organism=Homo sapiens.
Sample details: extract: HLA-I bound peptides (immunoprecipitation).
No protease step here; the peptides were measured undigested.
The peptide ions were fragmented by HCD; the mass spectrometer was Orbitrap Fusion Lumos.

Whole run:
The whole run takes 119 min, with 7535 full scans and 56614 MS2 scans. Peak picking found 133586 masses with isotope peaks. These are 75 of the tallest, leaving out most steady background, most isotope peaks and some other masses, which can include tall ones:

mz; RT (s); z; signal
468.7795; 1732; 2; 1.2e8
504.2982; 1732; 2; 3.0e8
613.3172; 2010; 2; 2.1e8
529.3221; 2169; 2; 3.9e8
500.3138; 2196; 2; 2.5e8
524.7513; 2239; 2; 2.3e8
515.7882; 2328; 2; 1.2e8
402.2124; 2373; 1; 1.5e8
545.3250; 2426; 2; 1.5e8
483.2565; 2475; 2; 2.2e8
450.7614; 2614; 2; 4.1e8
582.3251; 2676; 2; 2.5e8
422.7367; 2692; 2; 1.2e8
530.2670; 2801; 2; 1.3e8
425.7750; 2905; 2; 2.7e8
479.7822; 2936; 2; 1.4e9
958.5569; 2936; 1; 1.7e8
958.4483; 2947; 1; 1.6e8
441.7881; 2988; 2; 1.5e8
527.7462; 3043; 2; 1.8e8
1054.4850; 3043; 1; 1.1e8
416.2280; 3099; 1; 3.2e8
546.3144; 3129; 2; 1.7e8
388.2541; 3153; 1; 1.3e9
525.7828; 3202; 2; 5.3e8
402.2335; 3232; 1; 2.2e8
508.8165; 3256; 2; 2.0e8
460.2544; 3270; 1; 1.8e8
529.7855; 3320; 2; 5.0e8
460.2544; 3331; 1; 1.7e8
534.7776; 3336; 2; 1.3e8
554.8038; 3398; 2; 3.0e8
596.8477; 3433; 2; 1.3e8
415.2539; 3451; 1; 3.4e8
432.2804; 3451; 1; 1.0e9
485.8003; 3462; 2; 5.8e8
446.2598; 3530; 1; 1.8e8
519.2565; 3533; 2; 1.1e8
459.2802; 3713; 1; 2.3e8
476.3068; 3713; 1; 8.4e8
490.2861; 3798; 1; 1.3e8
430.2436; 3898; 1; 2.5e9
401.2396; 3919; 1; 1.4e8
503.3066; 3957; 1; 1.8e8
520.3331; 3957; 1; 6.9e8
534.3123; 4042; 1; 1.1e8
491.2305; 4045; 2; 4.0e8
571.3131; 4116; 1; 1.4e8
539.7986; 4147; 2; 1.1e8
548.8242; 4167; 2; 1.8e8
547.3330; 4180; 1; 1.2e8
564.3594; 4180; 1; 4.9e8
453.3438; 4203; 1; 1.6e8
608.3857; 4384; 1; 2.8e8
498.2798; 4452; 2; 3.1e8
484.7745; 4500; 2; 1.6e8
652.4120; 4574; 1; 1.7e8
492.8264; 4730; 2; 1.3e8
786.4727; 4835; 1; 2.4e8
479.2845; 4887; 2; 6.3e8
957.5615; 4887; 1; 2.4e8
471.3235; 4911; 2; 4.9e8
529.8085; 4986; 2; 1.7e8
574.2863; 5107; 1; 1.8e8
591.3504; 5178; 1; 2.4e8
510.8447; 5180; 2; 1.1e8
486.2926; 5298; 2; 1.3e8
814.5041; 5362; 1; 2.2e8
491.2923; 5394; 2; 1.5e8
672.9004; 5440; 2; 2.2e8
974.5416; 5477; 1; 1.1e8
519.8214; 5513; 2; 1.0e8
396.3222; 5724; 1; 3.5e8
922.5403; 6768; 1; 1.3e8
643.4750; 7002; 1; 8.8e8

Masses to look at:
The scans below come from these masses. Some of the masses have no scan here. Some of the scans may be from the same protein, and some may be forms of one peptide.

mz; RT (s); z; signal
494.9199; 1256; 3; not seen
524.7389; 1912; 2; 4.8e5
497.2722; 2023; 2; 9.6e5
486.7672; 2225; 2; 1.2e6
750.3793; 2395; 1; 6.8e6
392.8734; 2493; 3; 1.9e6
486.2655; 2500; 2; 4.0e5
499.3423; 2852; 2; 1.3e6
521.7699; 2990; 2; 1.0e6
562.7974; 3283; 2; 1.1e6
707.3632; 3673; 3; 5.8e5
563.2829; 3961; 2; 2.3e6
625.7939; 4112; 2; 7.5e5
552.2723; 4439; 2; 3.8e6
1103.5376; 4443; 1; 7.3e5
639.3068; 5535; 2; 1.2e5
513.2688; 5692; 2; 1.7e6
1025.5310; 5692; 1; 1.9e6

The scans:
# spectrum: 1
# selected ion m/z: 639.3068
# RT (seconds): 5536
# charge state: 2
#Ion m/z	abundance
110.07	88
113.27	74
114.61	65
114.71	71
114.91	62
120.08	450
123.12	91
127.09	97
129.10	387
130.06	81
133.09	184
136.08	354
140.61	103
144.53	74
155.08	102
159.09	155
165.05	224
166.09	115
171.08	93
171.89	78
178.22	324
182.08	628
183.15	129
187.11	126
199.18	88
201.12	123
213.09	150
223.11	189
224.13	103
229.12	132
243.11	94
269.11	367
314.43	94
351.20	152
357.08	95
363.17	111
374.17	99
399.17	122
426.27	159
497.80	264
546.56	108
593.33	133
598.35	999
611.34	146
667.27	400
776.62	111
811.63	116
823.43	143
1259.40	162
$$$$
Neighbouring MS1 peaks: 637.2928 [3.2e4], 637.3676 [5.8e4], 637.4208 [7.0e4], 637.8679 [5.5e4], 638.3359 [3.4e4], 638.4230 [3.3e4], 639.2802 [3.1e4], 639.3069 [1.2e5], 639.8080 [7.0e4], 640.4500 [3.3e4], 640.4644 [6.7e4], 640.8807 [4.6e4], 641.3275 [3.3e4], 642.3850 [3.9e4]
Candidates:
1. GPLTELPDWSY, probability 99%
Peaks accounted for: [(182.08, "y1"), (269.11, "y2"), (667.27, "y5"), (155.08, "b2"), (611.34, "b6"), (823.43, "b8"), (351.20, "b4-H2O"), (593.33, "b6-H2O"), (127.09, "a2"), (399.17, "internal PDW"), (136.08, "immonium Y"), (159.09, "immonium W")]

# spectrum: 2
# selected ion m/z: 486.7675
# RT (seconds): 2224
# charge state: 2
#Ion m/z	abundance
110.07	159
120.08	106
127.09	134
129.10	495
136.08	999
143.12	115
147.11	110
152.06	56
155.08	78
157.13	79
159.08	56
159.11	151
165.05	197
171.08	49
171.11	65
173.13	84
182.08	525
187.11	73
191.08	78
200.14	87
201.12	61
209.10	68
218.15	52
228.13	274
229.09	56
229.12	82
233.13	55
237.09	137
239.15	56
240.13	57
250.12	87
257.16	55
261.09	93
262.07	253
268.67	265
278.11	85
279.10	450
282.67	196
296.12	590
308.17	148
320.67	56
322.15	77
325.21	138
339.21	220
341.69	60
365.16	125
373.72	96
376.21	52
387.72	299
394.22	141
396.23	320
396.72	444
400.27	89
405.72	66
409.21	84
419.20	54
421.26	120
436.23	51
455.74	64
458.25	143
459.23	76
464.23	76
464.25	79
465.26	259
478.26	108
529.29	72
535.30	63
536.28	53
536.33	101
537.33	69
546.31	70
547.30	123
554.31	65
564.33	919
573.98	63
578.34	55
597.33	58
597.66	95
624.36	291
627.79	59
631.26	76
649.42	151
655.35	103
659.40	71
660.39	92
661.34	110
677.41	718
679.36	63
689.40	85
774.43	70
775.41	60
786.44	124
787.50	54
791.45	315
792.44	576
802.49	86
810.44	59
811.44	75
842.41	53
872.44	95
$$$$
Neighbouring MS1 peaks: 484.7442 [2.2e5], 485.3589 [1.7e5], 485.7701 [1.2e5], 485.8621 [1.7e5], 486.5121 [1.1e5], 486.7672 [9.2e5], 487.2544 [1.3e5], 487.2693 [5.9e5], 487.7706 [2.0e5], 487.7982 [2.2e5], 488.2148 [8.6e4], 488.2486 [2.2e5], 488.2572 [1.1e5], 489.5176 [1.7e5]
Candidates:
1. KQHAVINY, probability 99%
Peaks accounted for: [(182.08, "y1"), (296.12, "y2"), (409.21, "y3"), (257.16, "b2"), (394.22, "b3"), (465.26, "b4"), (233.13, "b4^2"), (564.33, "b5"), (282.67, "b5^2"), (677.41, "b6"), (339.21, "b6^2"), (791.45, "b7"), (396.23, "b7^2"), (278.11, "y2-H2O"), (279.10, "y2-NH3"), (239.15, "b2-H2O"), (240.13, "b2-NH3"), (376.21, "b3-H2O"), (546.31, "b5-H2O"), (547.30, "b5-NH3"), (659.40, "b6-H2O"), (660.39, "b6-NH3"), (774.43, "b7-NH3"), (387.72, "b7-NH3^2"), (536.33, "a5"), (649.42, "a6"), (478.26, "precursor-NH3^2"), (143.12, "internal AV-CO"), (171.11, "internal AV"), (200.14, "internal IN-CO"), (209.10, "internal HA"), (228.13, "internal IN"), (308.17, "internal HAV"), (421.26, "internal HAVI"), (436.23, "internal QHAV"), (110.07, "immonium H"), (136.08, "immonium Y")]

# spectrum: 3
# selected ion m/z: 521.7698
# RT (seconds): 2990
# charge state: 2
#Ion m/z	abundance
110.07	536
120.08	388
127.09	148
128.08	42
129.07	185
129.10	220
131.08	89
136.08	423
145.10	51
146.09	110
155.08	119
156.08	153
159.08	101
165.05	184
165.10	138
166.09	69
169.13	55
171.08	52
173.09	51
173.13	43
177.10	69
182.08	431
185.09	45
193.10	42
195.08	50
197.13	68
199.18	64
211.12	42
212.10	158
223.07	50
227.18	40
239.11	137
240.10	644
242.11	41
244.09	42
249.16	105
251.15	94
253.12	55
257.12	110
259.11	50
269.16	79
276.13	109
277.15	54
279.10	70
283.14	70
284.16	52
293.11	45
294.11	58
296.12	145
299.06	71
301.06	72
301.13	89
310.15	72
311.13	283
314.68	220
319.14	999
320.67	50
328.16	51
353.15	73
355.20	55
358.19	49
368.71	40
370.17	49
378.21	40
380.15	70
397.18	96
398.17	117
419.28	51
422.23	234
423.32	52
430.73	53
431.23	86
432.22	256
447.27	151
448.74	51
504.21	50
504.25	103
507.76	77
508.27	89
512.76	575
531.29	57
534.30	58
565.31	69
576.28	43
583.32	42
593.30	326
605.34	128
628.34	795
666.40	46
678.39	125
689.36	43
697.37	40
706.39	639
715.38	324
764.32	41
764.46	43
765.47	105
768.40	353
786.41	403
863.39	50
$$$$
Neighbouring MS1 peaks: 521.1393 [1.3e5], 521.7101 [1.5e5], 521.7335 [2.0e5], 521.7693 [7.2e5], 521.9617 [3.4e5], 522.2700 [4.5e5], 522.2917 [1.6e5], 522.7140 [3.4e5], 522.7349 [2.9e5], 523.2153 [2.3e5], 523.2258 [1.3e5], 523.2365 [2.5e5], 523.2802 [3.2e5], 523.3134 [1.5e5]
Candidates:
1. QQASPVIHY, probability 99%
Peaks accounted for: [(182.08, "y1"), (319.14, "y2"), (432.22, "y3"), (531.29, "y4"), (628.34, "y5"), (314.68, "y5^2"), (715.38, "y6"), (358.19, "y6^2"), (786.41, "y7"), (257.12, "b2"), (328.16, "b3"), (431.23, "b8^2"), (301.13, "y2-H2O"), (697.37, "y6-H2O"), (768.40, "y7-H2O"), (448.74, "y8-H2O^2"), (239.11, "b2-H2O"), (240.10, "b2-NH3"), (310.15, "b3-H2O"), (311.13, "b3-NH3"), (397.18, "b4-H2O"), (398.17, "b4-NH3"), (593.30, "b6-H2O"), (706.39, "b7-H2O"), (422.23, "b8-H2O^2"), (512.76, "precursor-H2O^2"), (131.08, "internal AS-CO"), (159.08, "internal AS"), (169.13, "internal PV-CO"), (185.09, "internal SP"), (197.13, "internal PV"), (251.15, "internal IH"), (284.16, "internal SPV"), (355.20, "internal ASPV"), (447.27, "internal PVIH"), (110.07, "immonium H"), (136.08, "immonium Y")]

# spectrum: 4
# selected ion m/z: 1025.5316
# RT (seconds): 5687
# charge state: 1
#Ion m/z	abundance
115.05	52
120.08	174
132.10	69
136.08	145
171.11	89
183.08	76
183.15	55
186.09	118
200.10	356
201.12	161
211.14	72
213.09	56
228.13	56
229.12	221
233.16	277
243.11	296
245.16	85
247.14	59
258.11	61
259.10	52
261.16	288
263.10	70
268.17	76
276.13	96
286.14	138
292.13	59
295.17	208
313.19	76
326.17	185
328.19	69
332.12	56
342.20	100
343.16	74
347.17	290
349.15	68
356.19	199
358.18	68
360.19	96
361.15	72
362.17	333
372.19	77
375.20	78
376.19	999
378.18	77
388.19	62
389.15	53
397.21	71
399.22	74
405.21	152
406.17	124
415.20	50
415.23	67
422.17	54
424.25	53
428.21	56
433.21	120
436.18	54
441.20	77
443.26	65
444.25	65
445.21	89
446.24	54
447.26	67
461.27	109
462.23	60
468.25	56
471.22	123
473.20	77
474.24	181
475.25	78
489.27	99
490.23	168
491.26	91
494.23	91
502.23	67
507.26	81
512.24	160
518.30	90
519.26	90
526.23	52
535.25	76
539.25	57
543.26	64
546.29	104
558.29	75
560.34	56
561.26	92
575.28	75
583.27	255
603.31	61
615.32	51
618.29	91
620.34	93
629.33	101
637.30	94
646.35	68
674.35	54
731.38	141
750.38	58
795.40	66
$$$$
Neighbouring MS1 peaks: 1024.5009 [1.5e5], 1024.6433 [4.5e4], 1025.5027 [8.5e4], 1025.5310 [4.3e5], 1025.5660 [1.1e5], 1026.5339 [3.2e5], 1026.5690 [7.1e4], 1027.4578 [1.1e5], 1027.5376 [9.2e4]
Candidates:
1. LFDLGGQYL, probability 99%
Peaks accounted for: [(132.10, "y1"), (295.17, "y2"), (261.16, "b2"), (376.19, "b3"), (489.27, "b4"), (546.29, "b5"), (603.31, "b6"), (731.38, "b7"), (405.21, "y3-H2O"), (462.23, "y4-H2O"), (233.16, "a2"), (461.27, "a4"), (518.30, "a5"), (228.13, "internal LGG"), (243.11, "internal GGQ"), (286.14, "internal DLG"), (343.16, "internal DLGG"), (349.15, "internal GQY"), (356.19, "internal LGGQ"), (406.17, "internal GGQY"), (433.21, "internal FDLG"), (120.08, "immonium F"), (136.08, "immonium Y")]

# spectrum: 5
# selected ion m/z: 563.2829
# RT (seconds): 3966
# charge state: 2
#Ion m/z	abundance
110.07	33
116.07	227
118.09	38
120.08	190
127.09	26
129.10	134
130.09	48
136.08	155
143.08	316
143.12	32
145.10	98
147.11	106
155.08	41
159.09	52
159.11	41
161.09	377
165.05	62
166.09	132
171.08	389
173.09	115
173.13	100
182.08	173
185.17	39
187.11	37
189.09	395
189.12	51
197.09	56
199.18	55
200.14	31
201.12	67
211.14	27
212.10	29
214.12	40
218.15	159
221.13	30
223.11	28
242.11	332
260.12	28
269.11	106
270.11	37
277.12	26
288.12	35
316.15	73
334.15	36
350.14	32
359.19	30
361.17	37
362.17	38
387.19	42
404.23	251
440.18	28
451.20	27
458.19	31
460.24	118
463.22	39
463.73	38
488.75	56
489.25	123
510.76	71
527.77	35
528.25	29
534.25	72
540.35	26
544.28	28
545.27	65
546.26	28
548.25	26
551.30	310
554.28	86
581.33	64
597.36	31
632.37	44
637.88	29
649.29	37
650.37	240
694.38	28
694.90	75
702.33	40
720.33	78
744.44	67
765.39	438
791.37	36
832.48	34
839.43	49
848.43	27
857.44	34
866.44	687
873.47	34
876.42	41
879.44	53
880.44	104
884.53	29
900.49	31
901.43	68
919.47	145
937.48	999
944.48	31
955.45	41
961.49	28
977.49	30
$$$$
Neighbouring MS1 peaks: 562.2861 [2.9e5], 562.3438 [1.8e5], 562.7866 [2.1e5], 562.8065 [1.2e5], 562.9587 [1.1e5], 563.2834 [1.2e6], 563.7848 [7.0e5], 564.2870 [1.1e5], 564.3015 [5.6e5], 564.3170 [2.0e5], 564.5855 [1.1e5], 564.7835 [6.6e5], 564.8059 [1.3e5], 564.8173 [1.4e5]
Candidates:
1. STATDVFWAK, probability 99%
Peaks accounted for: [(147.11, "y1"), (218.15, "y2"), (404.23, "y3"), (551.30, "y4"), (650.37, "y5"), (765.39, "y6"), (866.44, "y7"), (937.48, "y8"), (189.09, "b2"), (260.12, "b3"), (361.17, "b4"), (129.10, "y1-H2O"), (130.09, "y1-NH3"), (200.14, "y2-H2O"), (201.12, "y2-NH3"), (848.43, "y7-H2O"), (919.47, "y8-H2O"), (460.24, "y8-H2O^2"), (510.76, "y9-H2O^2"), (171.08, "b2-H2O"), (242.11, "b3-H2O"), (458.19, "b5-H2O"), (161.09, "a2"), (554.28, "precursor-H2O^2"), (145.10, "internal TA-CO"), (155.08, "internal TA-H2O"), (173.09, "internal TA"), (270.11, "internal ATD-H2O"), (288.12, "internal ATD"), (316.15, "internal TDV"), (334.15, "internal FW"), (362.17, "internal DVF"), (387.19, "internal ATDV"), (463.22, "internal TDVF"), (548.25, "internal DVFW"), (120.08, "immonium F"), (159.09, "immonium W")]

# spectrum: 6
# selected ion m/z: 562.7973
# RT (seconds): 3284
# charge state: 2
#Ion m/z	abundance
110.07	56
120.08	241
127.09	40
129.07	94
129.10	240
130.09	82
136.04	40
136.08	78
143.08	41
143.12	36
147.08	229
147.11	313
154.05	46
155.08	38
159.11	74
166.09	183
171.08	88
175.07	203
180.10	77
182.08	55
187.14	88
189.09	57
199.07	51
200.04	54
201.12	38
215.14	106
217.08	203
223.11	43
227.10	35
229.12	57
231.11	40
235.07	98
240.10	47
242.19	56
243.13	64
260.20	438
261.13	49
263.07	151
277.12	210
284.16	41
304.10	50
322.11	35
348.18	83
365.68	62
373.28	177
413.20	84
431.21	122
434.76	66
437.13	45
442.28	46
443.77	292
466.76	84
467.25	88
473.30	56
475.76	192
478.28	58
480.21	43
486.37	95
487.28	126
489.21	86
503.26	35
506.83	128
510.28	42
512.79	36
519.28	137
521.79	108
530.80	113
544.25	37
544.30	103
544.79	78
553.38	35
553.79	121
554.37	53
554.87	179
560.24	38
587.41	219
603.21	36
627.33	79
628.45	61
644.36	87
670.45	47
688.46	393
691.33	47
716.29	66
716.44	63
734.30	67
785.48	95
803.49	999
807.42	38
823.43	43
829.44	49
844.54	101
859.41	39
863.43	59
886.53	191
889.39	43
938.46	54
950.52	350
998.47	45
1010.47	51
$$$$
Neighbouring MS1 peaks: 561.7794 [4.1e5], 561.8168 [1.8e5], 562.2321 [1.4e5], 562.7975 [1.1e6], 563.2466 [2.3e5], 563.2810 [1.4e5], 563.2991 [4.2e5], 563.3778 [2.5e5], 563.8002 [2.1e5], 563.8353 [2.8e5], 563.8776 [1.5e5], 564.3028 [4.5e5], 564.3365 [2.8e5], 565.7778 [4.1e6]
Candidates:
1. SSM(ox)DTTLILK, probability 99%
Peaks accounted for: [(147.11, "y1"), (260.20, "y2"), (373.28, "y3"), (486.37, "y4"), (587.41, "y5"), (688.46, "y6"), (803.49, "y7"), (950.52, "y8"), (475.76, "y8^2"), (519.28, "y9^2"), (175.07, "b2"), (322.11, "b3"), (437.13, "b4"), (129.10, "y1-H2O"), (130.09, "y1-NH3"), (242.19, "y2-H2O"), (670.45, "y6-H2O"), (785.48, "y7-H2O"), (886.53, "y8-CH4SO"), (443.77, "y8-CH4SO^2"), (466.76, "y8-H2O^2"), (467.25, "y8-NH3^2"), (487.28, "y9-CH4SO^2"), (510.28, "y9-H2O^2"), (304.10, "b3-H2O"), (734.30, "b7-H2O"), (147.08, "a2"), (530.80, "precursor-CH4SO^2"), (553.79, "precursor-H2O^2"), (187.14, "internal TL-CO"), (189.09, "internal DT-CO"), (199.07, "internal DT-H2O"), (215.14, "internal TL"), (217.08, "internal DT"), (235.07, "internal SM(ox)"), (263.07, "internal M(ox)D"), (431.21, "internal DTTL")]

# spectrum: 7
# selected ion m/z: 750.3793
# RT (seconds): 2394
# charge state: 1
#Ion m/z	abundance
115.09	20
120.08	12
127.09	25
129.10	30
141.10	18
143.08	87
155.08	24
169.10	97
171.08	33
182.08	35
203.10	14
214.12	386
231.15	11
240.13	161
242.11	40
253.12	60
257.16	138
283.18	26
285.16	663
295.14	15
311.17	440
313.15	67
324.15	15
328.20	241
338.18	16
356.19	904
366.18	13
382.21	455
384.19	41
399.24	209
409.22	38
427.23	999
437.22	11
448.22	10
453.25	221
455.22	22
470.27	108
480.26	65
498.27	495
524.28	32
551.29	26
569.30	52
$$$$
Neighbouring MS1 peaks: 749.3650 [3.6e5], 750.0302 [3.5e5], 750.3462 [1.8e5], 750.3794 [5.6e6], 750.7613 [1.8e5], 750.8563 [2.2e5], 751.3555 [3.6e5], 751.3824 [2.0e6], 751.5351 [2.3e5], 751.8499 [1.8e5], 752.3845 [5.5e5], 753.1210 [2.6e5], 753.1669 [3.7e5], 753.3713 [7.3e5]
Candidates:
1. AAAAAAAAY, probability 99%
Peaks accounted for: [(182.08, "y1"), (253.12, "y2"), (324.15, "y3"), (143.08, "b2"), (214.12, "b3"), (285.16, "b4"), (356.19, "b5"), (427.23, "b6"), (498.27, "b7"), (569.30, "b8"), (338.18, "b5-H2O"), (409.22, "b6-H2O"), (480.26, "b7-H2O"), (551.29, "b8-H2O"), (115.09, "a2"), (257.16, "a4"), (328.20, "a5"), (399.24, "a6"), (470.27, "a7")]

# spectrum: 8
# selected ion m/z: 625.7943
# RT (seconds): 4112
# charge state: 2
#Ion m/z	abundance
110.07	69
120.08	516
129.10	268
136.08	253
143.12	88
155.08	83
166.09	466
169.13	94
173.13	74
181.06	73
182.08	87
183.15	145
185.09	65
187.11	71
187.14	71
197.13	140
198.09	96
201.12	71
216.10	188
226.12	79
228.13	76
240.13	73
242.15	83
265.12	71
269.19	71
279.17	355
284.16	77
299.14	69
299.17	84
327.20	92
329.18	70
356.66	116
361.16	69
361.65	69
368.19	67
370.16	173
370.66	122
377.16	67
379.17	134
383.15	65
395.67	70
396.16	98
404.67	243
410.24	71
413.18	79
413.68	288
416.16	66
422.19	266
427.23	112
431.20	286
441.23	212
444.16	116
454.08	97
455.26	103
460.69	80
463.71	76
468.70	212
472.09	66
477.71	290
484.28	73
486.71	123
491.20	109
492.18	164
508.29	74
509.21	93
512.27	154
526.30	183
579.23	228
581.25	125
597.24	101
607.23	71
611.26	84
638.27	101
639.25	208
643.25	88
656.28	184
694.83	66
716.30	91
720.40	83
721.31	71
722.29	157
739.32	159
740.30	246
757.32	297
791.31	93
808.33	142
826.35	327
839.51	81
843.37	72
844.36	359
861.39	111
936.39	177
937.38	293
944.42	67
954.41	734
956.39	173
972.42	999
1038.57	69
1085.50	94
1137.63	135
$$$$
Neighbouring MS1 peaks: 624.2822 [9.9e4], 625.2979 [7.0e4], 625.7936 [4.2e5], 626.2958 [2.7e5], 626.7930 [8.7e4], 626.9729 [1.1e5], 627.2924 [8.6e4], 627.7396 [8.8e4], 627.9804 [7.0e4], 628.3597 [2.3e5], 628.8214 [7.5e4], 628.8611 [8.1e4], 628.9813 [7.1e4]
Candidates:
1. QQHDFTSQIF, probability 99%
Peaks accounted for: [(166.09, "y1"), (279.17, "y2"), (509.21, "b4"), (656.28, "b5"), (757.32, "b6"), (379.17, "b6^2"), (844.36, "b7"), (972.42, "b8"), (486.71, "b8^2"), (1085.50, "b9"), (377.16, "b3-NH3"), (491.20, "b4-H2O"), (492.18, "b4-NH3"), (638.27, "b5-H2O"), (639.25, "b5-NH3"), (739.32, "b6-H2O"), (740.30, "b6-NH3"), (370.16, "b6-H2O^2"), (370.66, "b6-NH3^2"), (826.35, "b7-H2O"), (413.68, "b7-H2O^2"), (954.41, "b8-H2O"), (477.71, "b8-H2O^2"), (944.42, "a8"), (198.09, "internal SQ-H2O"), (216.10, "internal SQ"), (242.15, "internal QI"), (329.18, "internal SQI"), (110.07, "immonium H"), (120.08, "immonium F")]

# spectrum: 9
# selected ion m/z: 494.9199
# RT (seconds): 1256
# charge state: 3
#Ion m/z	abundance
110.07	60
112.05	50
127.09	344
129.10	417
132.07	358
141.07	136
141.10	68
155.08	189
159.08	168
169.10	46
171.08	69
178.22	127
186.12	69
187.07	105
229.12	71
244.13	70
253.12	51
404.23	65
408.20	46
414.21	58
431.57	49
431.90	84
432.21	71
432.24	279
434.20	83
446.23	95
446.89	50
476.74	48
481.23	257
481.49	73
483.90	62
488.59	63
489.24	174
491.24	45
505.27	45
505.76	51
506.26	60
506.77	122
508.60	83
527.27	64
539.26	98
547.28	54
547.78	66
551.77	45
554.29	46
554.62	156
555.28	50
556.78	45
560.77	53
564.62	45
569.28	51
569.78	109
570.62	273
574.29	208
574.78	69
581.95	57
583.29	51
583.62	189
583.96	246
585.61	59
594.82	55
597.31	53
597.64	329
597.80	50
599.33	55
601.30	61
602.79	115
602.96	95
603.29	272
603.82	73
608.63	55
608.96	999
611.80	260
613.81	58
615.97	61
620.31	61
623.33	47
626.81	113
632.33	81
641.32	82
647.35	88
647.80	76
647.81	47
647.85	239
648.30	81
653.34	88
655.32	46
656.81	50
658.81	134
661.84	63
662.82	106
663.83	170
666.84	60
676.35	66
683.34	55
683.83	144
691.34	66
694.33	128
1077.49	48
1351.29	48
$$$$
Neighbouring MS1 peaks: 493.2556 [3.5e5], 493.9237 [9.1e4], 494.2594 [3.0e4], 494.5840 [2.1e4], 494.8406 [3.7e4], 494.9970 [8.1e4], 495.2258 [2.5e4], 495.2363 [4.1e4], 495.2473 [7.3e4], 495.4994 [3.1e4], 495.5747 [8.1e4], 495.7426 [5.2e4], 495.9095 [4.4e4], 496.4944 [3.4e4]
Candidates: no confident match

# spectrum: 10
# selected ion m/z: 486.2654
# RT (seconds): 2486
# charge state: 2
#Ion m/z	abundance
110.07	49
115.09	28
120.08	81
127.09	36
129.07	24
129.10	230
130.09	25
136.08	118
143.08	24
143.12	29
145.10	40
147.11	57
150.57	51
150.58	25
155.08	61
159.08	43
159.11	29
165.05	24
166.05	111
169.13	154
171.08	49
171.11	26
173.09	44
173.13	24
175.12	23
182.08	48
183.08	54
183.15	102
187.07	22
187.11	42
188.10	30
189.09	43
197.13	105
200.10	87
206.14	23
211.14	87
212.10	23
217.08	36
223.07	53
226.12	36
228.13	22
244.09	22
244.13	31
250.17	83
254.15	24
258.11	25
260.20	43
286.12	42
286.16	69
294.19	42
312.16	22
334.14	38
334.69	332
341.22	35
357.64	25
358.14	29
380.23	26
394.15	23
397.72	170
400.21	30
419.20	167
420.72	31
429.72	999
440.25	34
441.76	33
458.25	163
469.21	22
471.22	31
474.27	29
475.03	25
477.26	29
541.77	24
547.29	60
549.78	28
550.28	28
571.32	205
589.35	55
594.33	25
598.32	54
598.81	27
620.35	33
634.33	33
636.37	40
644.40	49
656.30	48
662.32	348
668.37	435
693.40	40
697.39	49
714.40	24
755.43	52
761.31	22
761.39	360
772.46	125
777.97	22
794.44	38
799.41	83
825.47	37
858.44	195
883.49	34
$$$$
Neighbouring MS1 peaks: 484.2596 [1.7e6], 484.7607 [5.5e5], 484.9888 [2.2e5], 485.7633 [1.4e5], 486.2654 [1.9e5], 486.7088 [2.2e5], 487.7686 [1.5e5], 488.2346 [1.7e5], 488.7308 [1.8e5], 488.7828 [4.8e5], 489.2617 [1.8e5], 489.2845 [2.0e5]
Candidates:
1. LPVDKPVGM(ox), probability 99%
Peaks accounted for: [(166.05, "y1"), (223.07, "y2"), (419.20, "y4"), (547.29, "y5"), (662.32, "y6"), (761.39, "y7"), (858.44, "y8"), (429.72, "y8^2"), (211.14, "b2"), (159.08, "y2-CH4SO"), (598.32, "y6-CH4SO"), (697.39, "y7-CH4SO"), (794.44, "y8-CH4SO"), (397.72, "y8-CH4SO^2"), (420.72, "y8-H2O^2"), (183.15, "a2"), (477.26, "precursor-H2O^2"), (254.15, "internal PVG"), (312.16, "internal PVD"), (440.25, "internal PVDK"), (636.37, "internal PVDKPV")]

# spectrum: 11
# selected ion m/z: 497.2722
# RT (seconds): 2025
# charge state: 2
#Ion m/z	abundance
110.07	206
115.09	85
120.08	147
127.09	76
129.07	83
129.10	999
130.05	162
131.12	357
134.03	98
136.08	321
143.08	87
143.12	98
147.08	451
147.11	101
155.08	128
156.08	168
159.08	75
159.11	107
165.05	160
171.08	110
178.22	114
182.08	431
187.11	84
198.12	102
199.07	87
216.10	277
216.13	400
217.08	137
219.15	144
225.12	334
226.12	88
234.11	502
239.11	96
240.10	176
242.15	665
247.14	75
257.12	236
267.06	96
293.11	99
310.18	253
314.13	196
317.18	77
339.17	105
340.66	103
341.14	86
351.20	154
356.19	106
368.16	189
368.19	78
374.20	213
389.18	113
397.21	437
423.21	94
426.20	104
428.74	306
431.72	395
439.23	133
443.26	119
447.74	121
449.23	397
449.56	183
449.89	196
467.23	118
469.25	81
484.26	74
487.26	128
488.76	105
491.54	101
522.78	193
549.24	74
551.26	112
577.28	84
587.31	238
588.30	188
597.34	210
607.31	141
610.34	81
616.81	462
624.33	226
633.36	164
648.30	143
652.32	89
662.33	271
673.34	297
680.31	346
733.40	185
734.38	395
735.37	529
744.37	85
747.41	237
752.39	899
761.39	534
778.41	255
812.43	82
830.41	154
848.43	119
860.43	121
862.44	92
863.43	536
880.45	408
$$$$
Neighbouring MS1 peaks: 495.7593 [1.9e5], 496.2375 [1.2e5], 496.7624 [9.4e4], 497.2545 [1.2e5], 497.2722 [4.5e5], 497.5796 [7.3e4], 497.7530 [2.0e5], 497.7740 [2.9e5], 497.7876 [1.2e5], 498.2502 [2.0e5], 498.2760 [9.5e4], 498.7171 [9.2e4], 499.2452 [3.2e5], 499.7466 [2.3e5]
Candidates:
1. IQQQVSKY, probability 99%
Peaks accounted for: [(182.08, "y1"), (310.18, "y2"), (397.21, "y3"), (624.33, "y5"), (752.39, "y6"), (880.45, "y7"), (242.15, "b2"), (597.34, "b5"), (607.31, "y5-NH3"), (734.38, "y6-H2O"), (735.37, "y6-NH3"), (862.44, "y7-H2O"), (863.43, "y7-NH3"), (431.72, "y7-H2O^2"), (225.12, "b2-NH3"), (488.76, "precursor-NH3^2"), (356.19, "internal QQV"), (443.26, "internal QVSK"), (136.08, "immonium Y")]

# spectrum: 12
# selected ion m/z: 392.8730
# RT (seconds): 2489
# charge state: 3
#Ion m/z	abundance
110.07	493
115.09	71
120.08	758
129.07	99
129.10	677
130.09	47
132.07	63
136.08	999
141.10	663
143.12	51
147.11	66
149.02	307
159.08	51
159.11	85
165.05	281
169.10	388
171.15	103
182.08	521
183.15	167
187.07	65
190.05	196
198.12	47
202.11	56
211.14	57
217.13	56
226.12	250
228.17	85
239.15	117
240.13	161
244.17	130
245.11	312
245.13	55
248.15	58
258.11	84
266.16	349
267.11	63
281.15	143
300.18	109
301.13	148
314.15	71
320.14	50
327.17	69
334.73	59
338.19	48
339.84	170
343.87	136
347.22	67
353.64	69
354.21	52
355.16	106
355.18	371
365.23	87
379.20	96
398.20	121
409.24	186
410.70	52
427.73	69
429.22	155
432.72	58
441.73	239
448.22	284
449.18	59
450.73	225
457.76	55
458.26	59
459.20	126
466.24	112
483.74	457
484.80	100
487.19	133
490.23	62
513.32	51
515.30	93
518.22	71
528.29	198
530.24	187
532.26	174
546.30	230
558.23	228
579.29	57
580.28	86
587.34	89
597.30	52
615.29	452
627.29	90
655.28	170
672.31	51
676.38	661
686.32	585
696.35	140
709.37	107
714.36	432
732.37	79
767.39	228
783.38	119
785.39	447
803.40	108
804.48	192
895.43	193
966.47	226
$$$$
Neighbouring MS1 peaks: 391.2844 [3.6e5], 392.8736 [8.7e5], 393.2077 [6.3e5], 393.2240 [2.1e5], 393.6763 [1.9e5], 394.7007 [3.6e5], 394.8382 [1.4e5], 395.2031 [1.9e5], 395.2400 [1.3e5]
Candidates:
1. LPAGEYHKVY, probability 99%
Peaks accounted for: [(182.08, "y1"), (281.15, "y2"), (409.24, "y3"), (546.30, "y4"), (709.37, "y5"), (895.43, "y7"), (448.22, "y7^2"), (966.47, "y8"), (483.74, "y8^2"), (532.26, "y9^2"), (355.18, "y9^3"), (211.14, "b2"), (528.29, "y4-H2O"), (410.70, "y6-H2O^2"), (183.15, "a2"), (226.12, "internal PAG"), (258.11, "internal AGE"), (355.16, "internal PAGE"), (365.23, "internal HKV"), (429.22, "internal YHK"), (487.19, "internal GEYH"), (518.22, "internal PAGEY"), (655.28, "internal PAGEYH"), (110.07, "immonium H"), (136.08, "immonium Y")]

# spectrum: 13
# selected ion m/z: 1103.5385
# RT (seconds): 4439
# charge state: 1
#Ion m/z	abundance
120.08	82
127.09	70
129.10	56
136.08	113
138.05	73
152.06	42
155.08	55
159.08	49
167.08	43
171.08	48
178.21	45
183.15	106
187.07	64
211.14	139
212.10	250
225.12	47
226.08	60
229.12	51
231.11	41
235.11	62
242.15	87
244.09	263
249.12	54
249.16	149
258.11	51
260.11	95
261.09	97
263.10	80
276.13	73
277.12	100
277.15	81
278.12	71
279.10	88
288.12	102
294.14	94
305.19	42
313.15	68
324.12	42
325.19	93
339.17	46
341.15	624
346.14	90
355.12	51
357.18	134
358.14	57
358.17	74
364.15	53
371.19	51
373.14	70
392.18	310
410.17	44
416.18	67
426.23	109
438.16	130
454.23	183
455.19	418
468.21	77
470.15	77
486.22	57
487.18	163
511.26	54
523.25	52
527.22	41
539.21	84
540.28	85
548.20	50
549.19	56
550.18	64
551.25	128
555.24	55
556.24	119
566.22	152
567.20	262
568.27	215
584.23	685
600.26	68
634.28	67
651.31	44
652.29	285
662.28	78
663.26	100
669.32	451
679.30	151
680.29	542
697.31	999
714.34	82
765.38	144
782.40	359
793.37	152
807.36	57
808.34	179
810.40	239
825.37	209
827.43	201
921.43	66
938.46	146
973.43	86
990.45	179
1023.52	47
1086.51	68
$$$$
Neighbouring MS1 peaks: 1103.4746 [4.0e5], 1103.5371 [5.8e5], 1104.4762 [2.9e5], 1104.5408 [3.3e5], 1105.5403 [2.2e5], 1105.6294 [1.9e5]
Candidates:
1. IPNENELQF, probability 99%
Peaks accounted for: [(294.14, "y2"), (990.45, "y8"), (211.14, "b2"), (325.19, "b3"), (454.23, "b4"), (568.27, "b5"), (697.31, "b6"), (810.40, "b7"), (938.46, "b8"), (276.13, "y2-H2O"), (973.43, "y8-NH3"), (551.25, "b5-NH3"), (679.30, "b6-H2O"), (680.29, "b6-NH3"), (793.37, "b7-NH3"), (921.43, "b8-NH3"), (183.15, "a2"), (426.23, "a4"), (540.28, "a5"), (669.32, "a6"), (782.40, "a7"), (1086.51, "precursor-NH3"), (339.17, "internal NEL-H2O"), (341.15, "internal PNE"), (355.12, "internal ENE-H2O"), (357.18, "internal NEL"), (358.14, "internal NEN"), (371.19, "internal ELQ"), (373.14, "internal ENE"), (455.19, "internal PNEN"), (486.22, "internal ENEL"), (487.18, "internal NENE"), (584.23, "internal PNENE"), (120.08, "immonium F")]

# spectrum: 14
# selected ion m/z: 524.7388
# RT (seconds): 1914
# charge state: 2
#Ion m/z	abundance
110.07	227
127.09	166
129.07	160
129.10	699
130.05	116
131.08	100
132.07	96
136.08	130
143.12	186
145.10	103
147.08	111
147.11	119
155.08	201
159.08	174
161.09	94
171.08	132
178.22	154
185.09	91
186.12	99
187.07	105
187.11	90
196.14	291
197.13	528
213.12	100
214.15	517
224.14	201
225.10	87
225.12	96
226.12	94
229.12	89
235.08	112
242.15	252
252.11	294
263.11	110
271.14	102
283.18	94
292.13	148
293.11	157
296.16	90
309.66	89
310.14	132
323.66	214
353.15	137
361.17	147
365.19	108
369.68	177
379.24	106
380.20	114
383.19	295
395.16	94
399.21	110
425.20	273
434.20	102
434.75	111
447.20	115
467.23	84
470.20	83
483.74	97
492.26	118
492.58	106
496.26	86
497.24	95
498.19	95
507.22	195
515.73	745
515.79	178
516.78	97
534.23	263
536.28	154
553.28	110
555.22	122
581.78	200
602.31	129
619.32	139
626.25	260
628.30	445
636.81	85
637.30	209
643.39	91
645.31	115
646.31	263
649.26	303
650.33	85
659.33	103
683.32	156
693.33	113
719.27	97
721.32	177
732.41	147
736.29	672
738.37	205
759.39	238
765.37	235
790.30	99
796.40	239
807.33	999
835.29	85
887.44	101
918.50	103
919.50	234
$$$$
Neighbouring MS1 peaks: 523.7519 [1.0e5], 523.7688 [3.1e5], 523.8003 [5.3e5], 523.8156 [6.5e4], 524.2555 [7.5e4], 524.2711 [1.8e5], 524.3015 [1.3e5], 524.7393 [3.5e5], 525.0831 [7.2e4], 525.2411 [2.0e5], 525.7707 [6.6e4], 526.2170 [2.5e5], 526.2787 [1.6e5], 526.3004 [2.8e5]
Candidates:
1. QIASDSHQY, probability 99%
Peaks accounted for: [(310.14, "y2"), (447.20, "y3"), (534.23, "y4"), (649.26, "y5"), (736.29, "y6"), (807.33, "y7"), (242.15, "b2"), (434.20, "b8^2"), (292.13, "y2-H2O"), (293.11, "y2-NH3"), (719.27, "y6-NH3"), (790.30, "y7-NH3"), (395.16, "y7-H2O^2"), (224.14, "b2-H2O"), (225.12, "b2-NH3"), (296.16, "b3-NH3"), (497.24, "b5-H2O"), (721.32, "b7-H2O"), (361.17, "b7-H2O^2"), (425.20, "b8-H2O^2"), (214.15, "a2"), (515.73, "precursor-H2O^2"), (110.07, "immonium H"), (136.08, "immonium Y")]

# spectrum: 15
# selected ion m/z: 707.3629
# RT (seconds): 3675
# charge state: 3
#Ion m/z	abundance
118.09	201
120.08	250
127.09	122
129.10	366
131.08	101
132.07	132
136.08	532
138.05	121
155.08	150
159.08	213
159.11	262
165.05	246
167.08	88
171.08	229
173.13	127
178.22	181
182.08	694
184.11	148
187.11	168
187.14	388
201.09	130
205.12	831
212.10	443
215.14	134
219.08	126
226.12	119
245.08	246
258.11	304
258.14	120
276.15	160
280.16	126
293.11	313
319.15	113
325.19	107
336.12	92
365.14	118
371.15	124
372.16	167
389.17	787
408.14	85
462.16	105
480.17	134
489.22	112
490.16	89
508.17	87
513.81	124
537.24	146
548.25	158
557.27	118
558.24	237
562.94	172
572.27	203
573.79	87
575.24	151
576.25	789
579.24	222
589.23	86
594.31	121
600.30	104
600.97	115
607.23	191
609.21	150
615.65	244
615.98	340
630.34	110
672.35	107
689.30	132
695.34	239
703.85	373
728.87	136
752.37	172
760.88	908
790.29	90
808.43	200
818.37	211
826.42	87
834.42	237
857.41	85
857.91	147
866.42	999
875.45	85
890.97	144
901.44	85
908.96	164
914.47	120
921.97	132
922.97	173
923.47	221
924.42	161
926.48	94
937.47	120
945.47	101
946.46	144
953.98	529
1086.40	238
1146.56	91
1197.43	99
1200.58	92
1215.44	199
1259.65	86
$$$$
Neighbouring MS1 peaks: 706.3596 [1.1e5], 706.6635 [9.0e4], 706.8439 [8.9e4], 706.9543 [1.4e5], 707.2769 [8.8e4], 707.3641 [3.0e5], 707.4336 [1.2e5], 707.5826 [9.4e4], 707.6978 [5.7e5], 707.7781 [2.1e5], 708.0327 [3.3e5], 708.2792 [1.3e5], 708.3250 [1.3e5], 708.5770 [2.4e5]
Candidates:
1. PATKGGFSFGNVEPASLPSASV, probability 25%
2. TTVSTAATTPGSAIDTREELV, probability 5%
More than one sequence is compatible with the scan.
Peaks accounted for, taking the likeliest candidate: [(118.09, "y1"), (205.12, "y2"), (276.15, "y3"), (695.34, "b14^2"), (922.97, "b19^2"), (187.11, "y2-H2O"), (258.14, "y3-H2O"), (1146.56, "b12-NH3"), (120.08, "immonium F"), (923.47, "b19^2 M+1")]

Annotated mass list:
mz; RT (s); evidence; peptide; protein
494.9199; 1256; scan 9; unlabelled; -
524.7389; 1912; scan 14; QIASDSHQY; PCMTD1
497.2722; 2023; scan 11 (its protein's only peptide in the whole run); IQQQVSKY; IPMK (rests on one peptide)
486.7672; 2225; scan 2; KQHAVINY; CEP170 (or a close relative)
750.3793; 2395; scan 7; AAAAAAAAY; TLE3 (or a close relative)
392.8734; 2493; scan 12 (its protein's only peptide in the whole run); LPAGEYHKVY; GGCX (rests on one peptide)
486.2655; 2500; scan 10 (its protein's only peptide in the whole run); LPVDKPVGM(ox); APBB2 (rests on one peptide)
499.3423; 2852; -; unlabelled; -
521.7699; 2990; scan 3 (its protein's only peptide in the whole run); QQASPVIHY; NFATC2 (rests on one peptide)
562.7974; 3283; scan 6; SSM(ox)DTTLILK; CEP170
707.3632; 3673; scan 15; PATKGGFSFGNVEPASLPSASV (only a guess); -
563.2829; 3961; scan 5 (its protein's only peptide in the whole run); STATDVFWAK; F2 (rests on one peptide)
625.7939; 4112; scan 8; QQHDFTSQIF; TLE3 (or a close relative)
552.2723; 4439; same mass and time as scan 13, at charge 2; IPNENELQF; AP2B1
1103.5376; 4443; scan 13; IPNENELQF; AP2B1
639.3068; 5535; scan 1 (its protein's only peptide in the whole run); GPLTELPDWSY; MRPL52 (rests on one peptide)
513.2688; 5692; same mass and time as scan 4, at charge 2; LFDLGGQYL; PUF60
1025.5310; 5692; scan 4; LFDLGGQYL; PUF60

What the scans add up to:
- Scans 2 and 6: 2 peptides of Centrosomal protein of 170 kDa (CEP170, Q5SW79). These scans cover residues 41-48 and 886-895 of its 1584 residues. 1 of the peptides could also come from a close relative.
- Scans 7 and 8: 2 peptides of Transducin-like enhancer protein 3 (TLE3, Q04726). These scans cover residues 402-410 and 654-663 of its 772 residues. Each could also come from a close relative.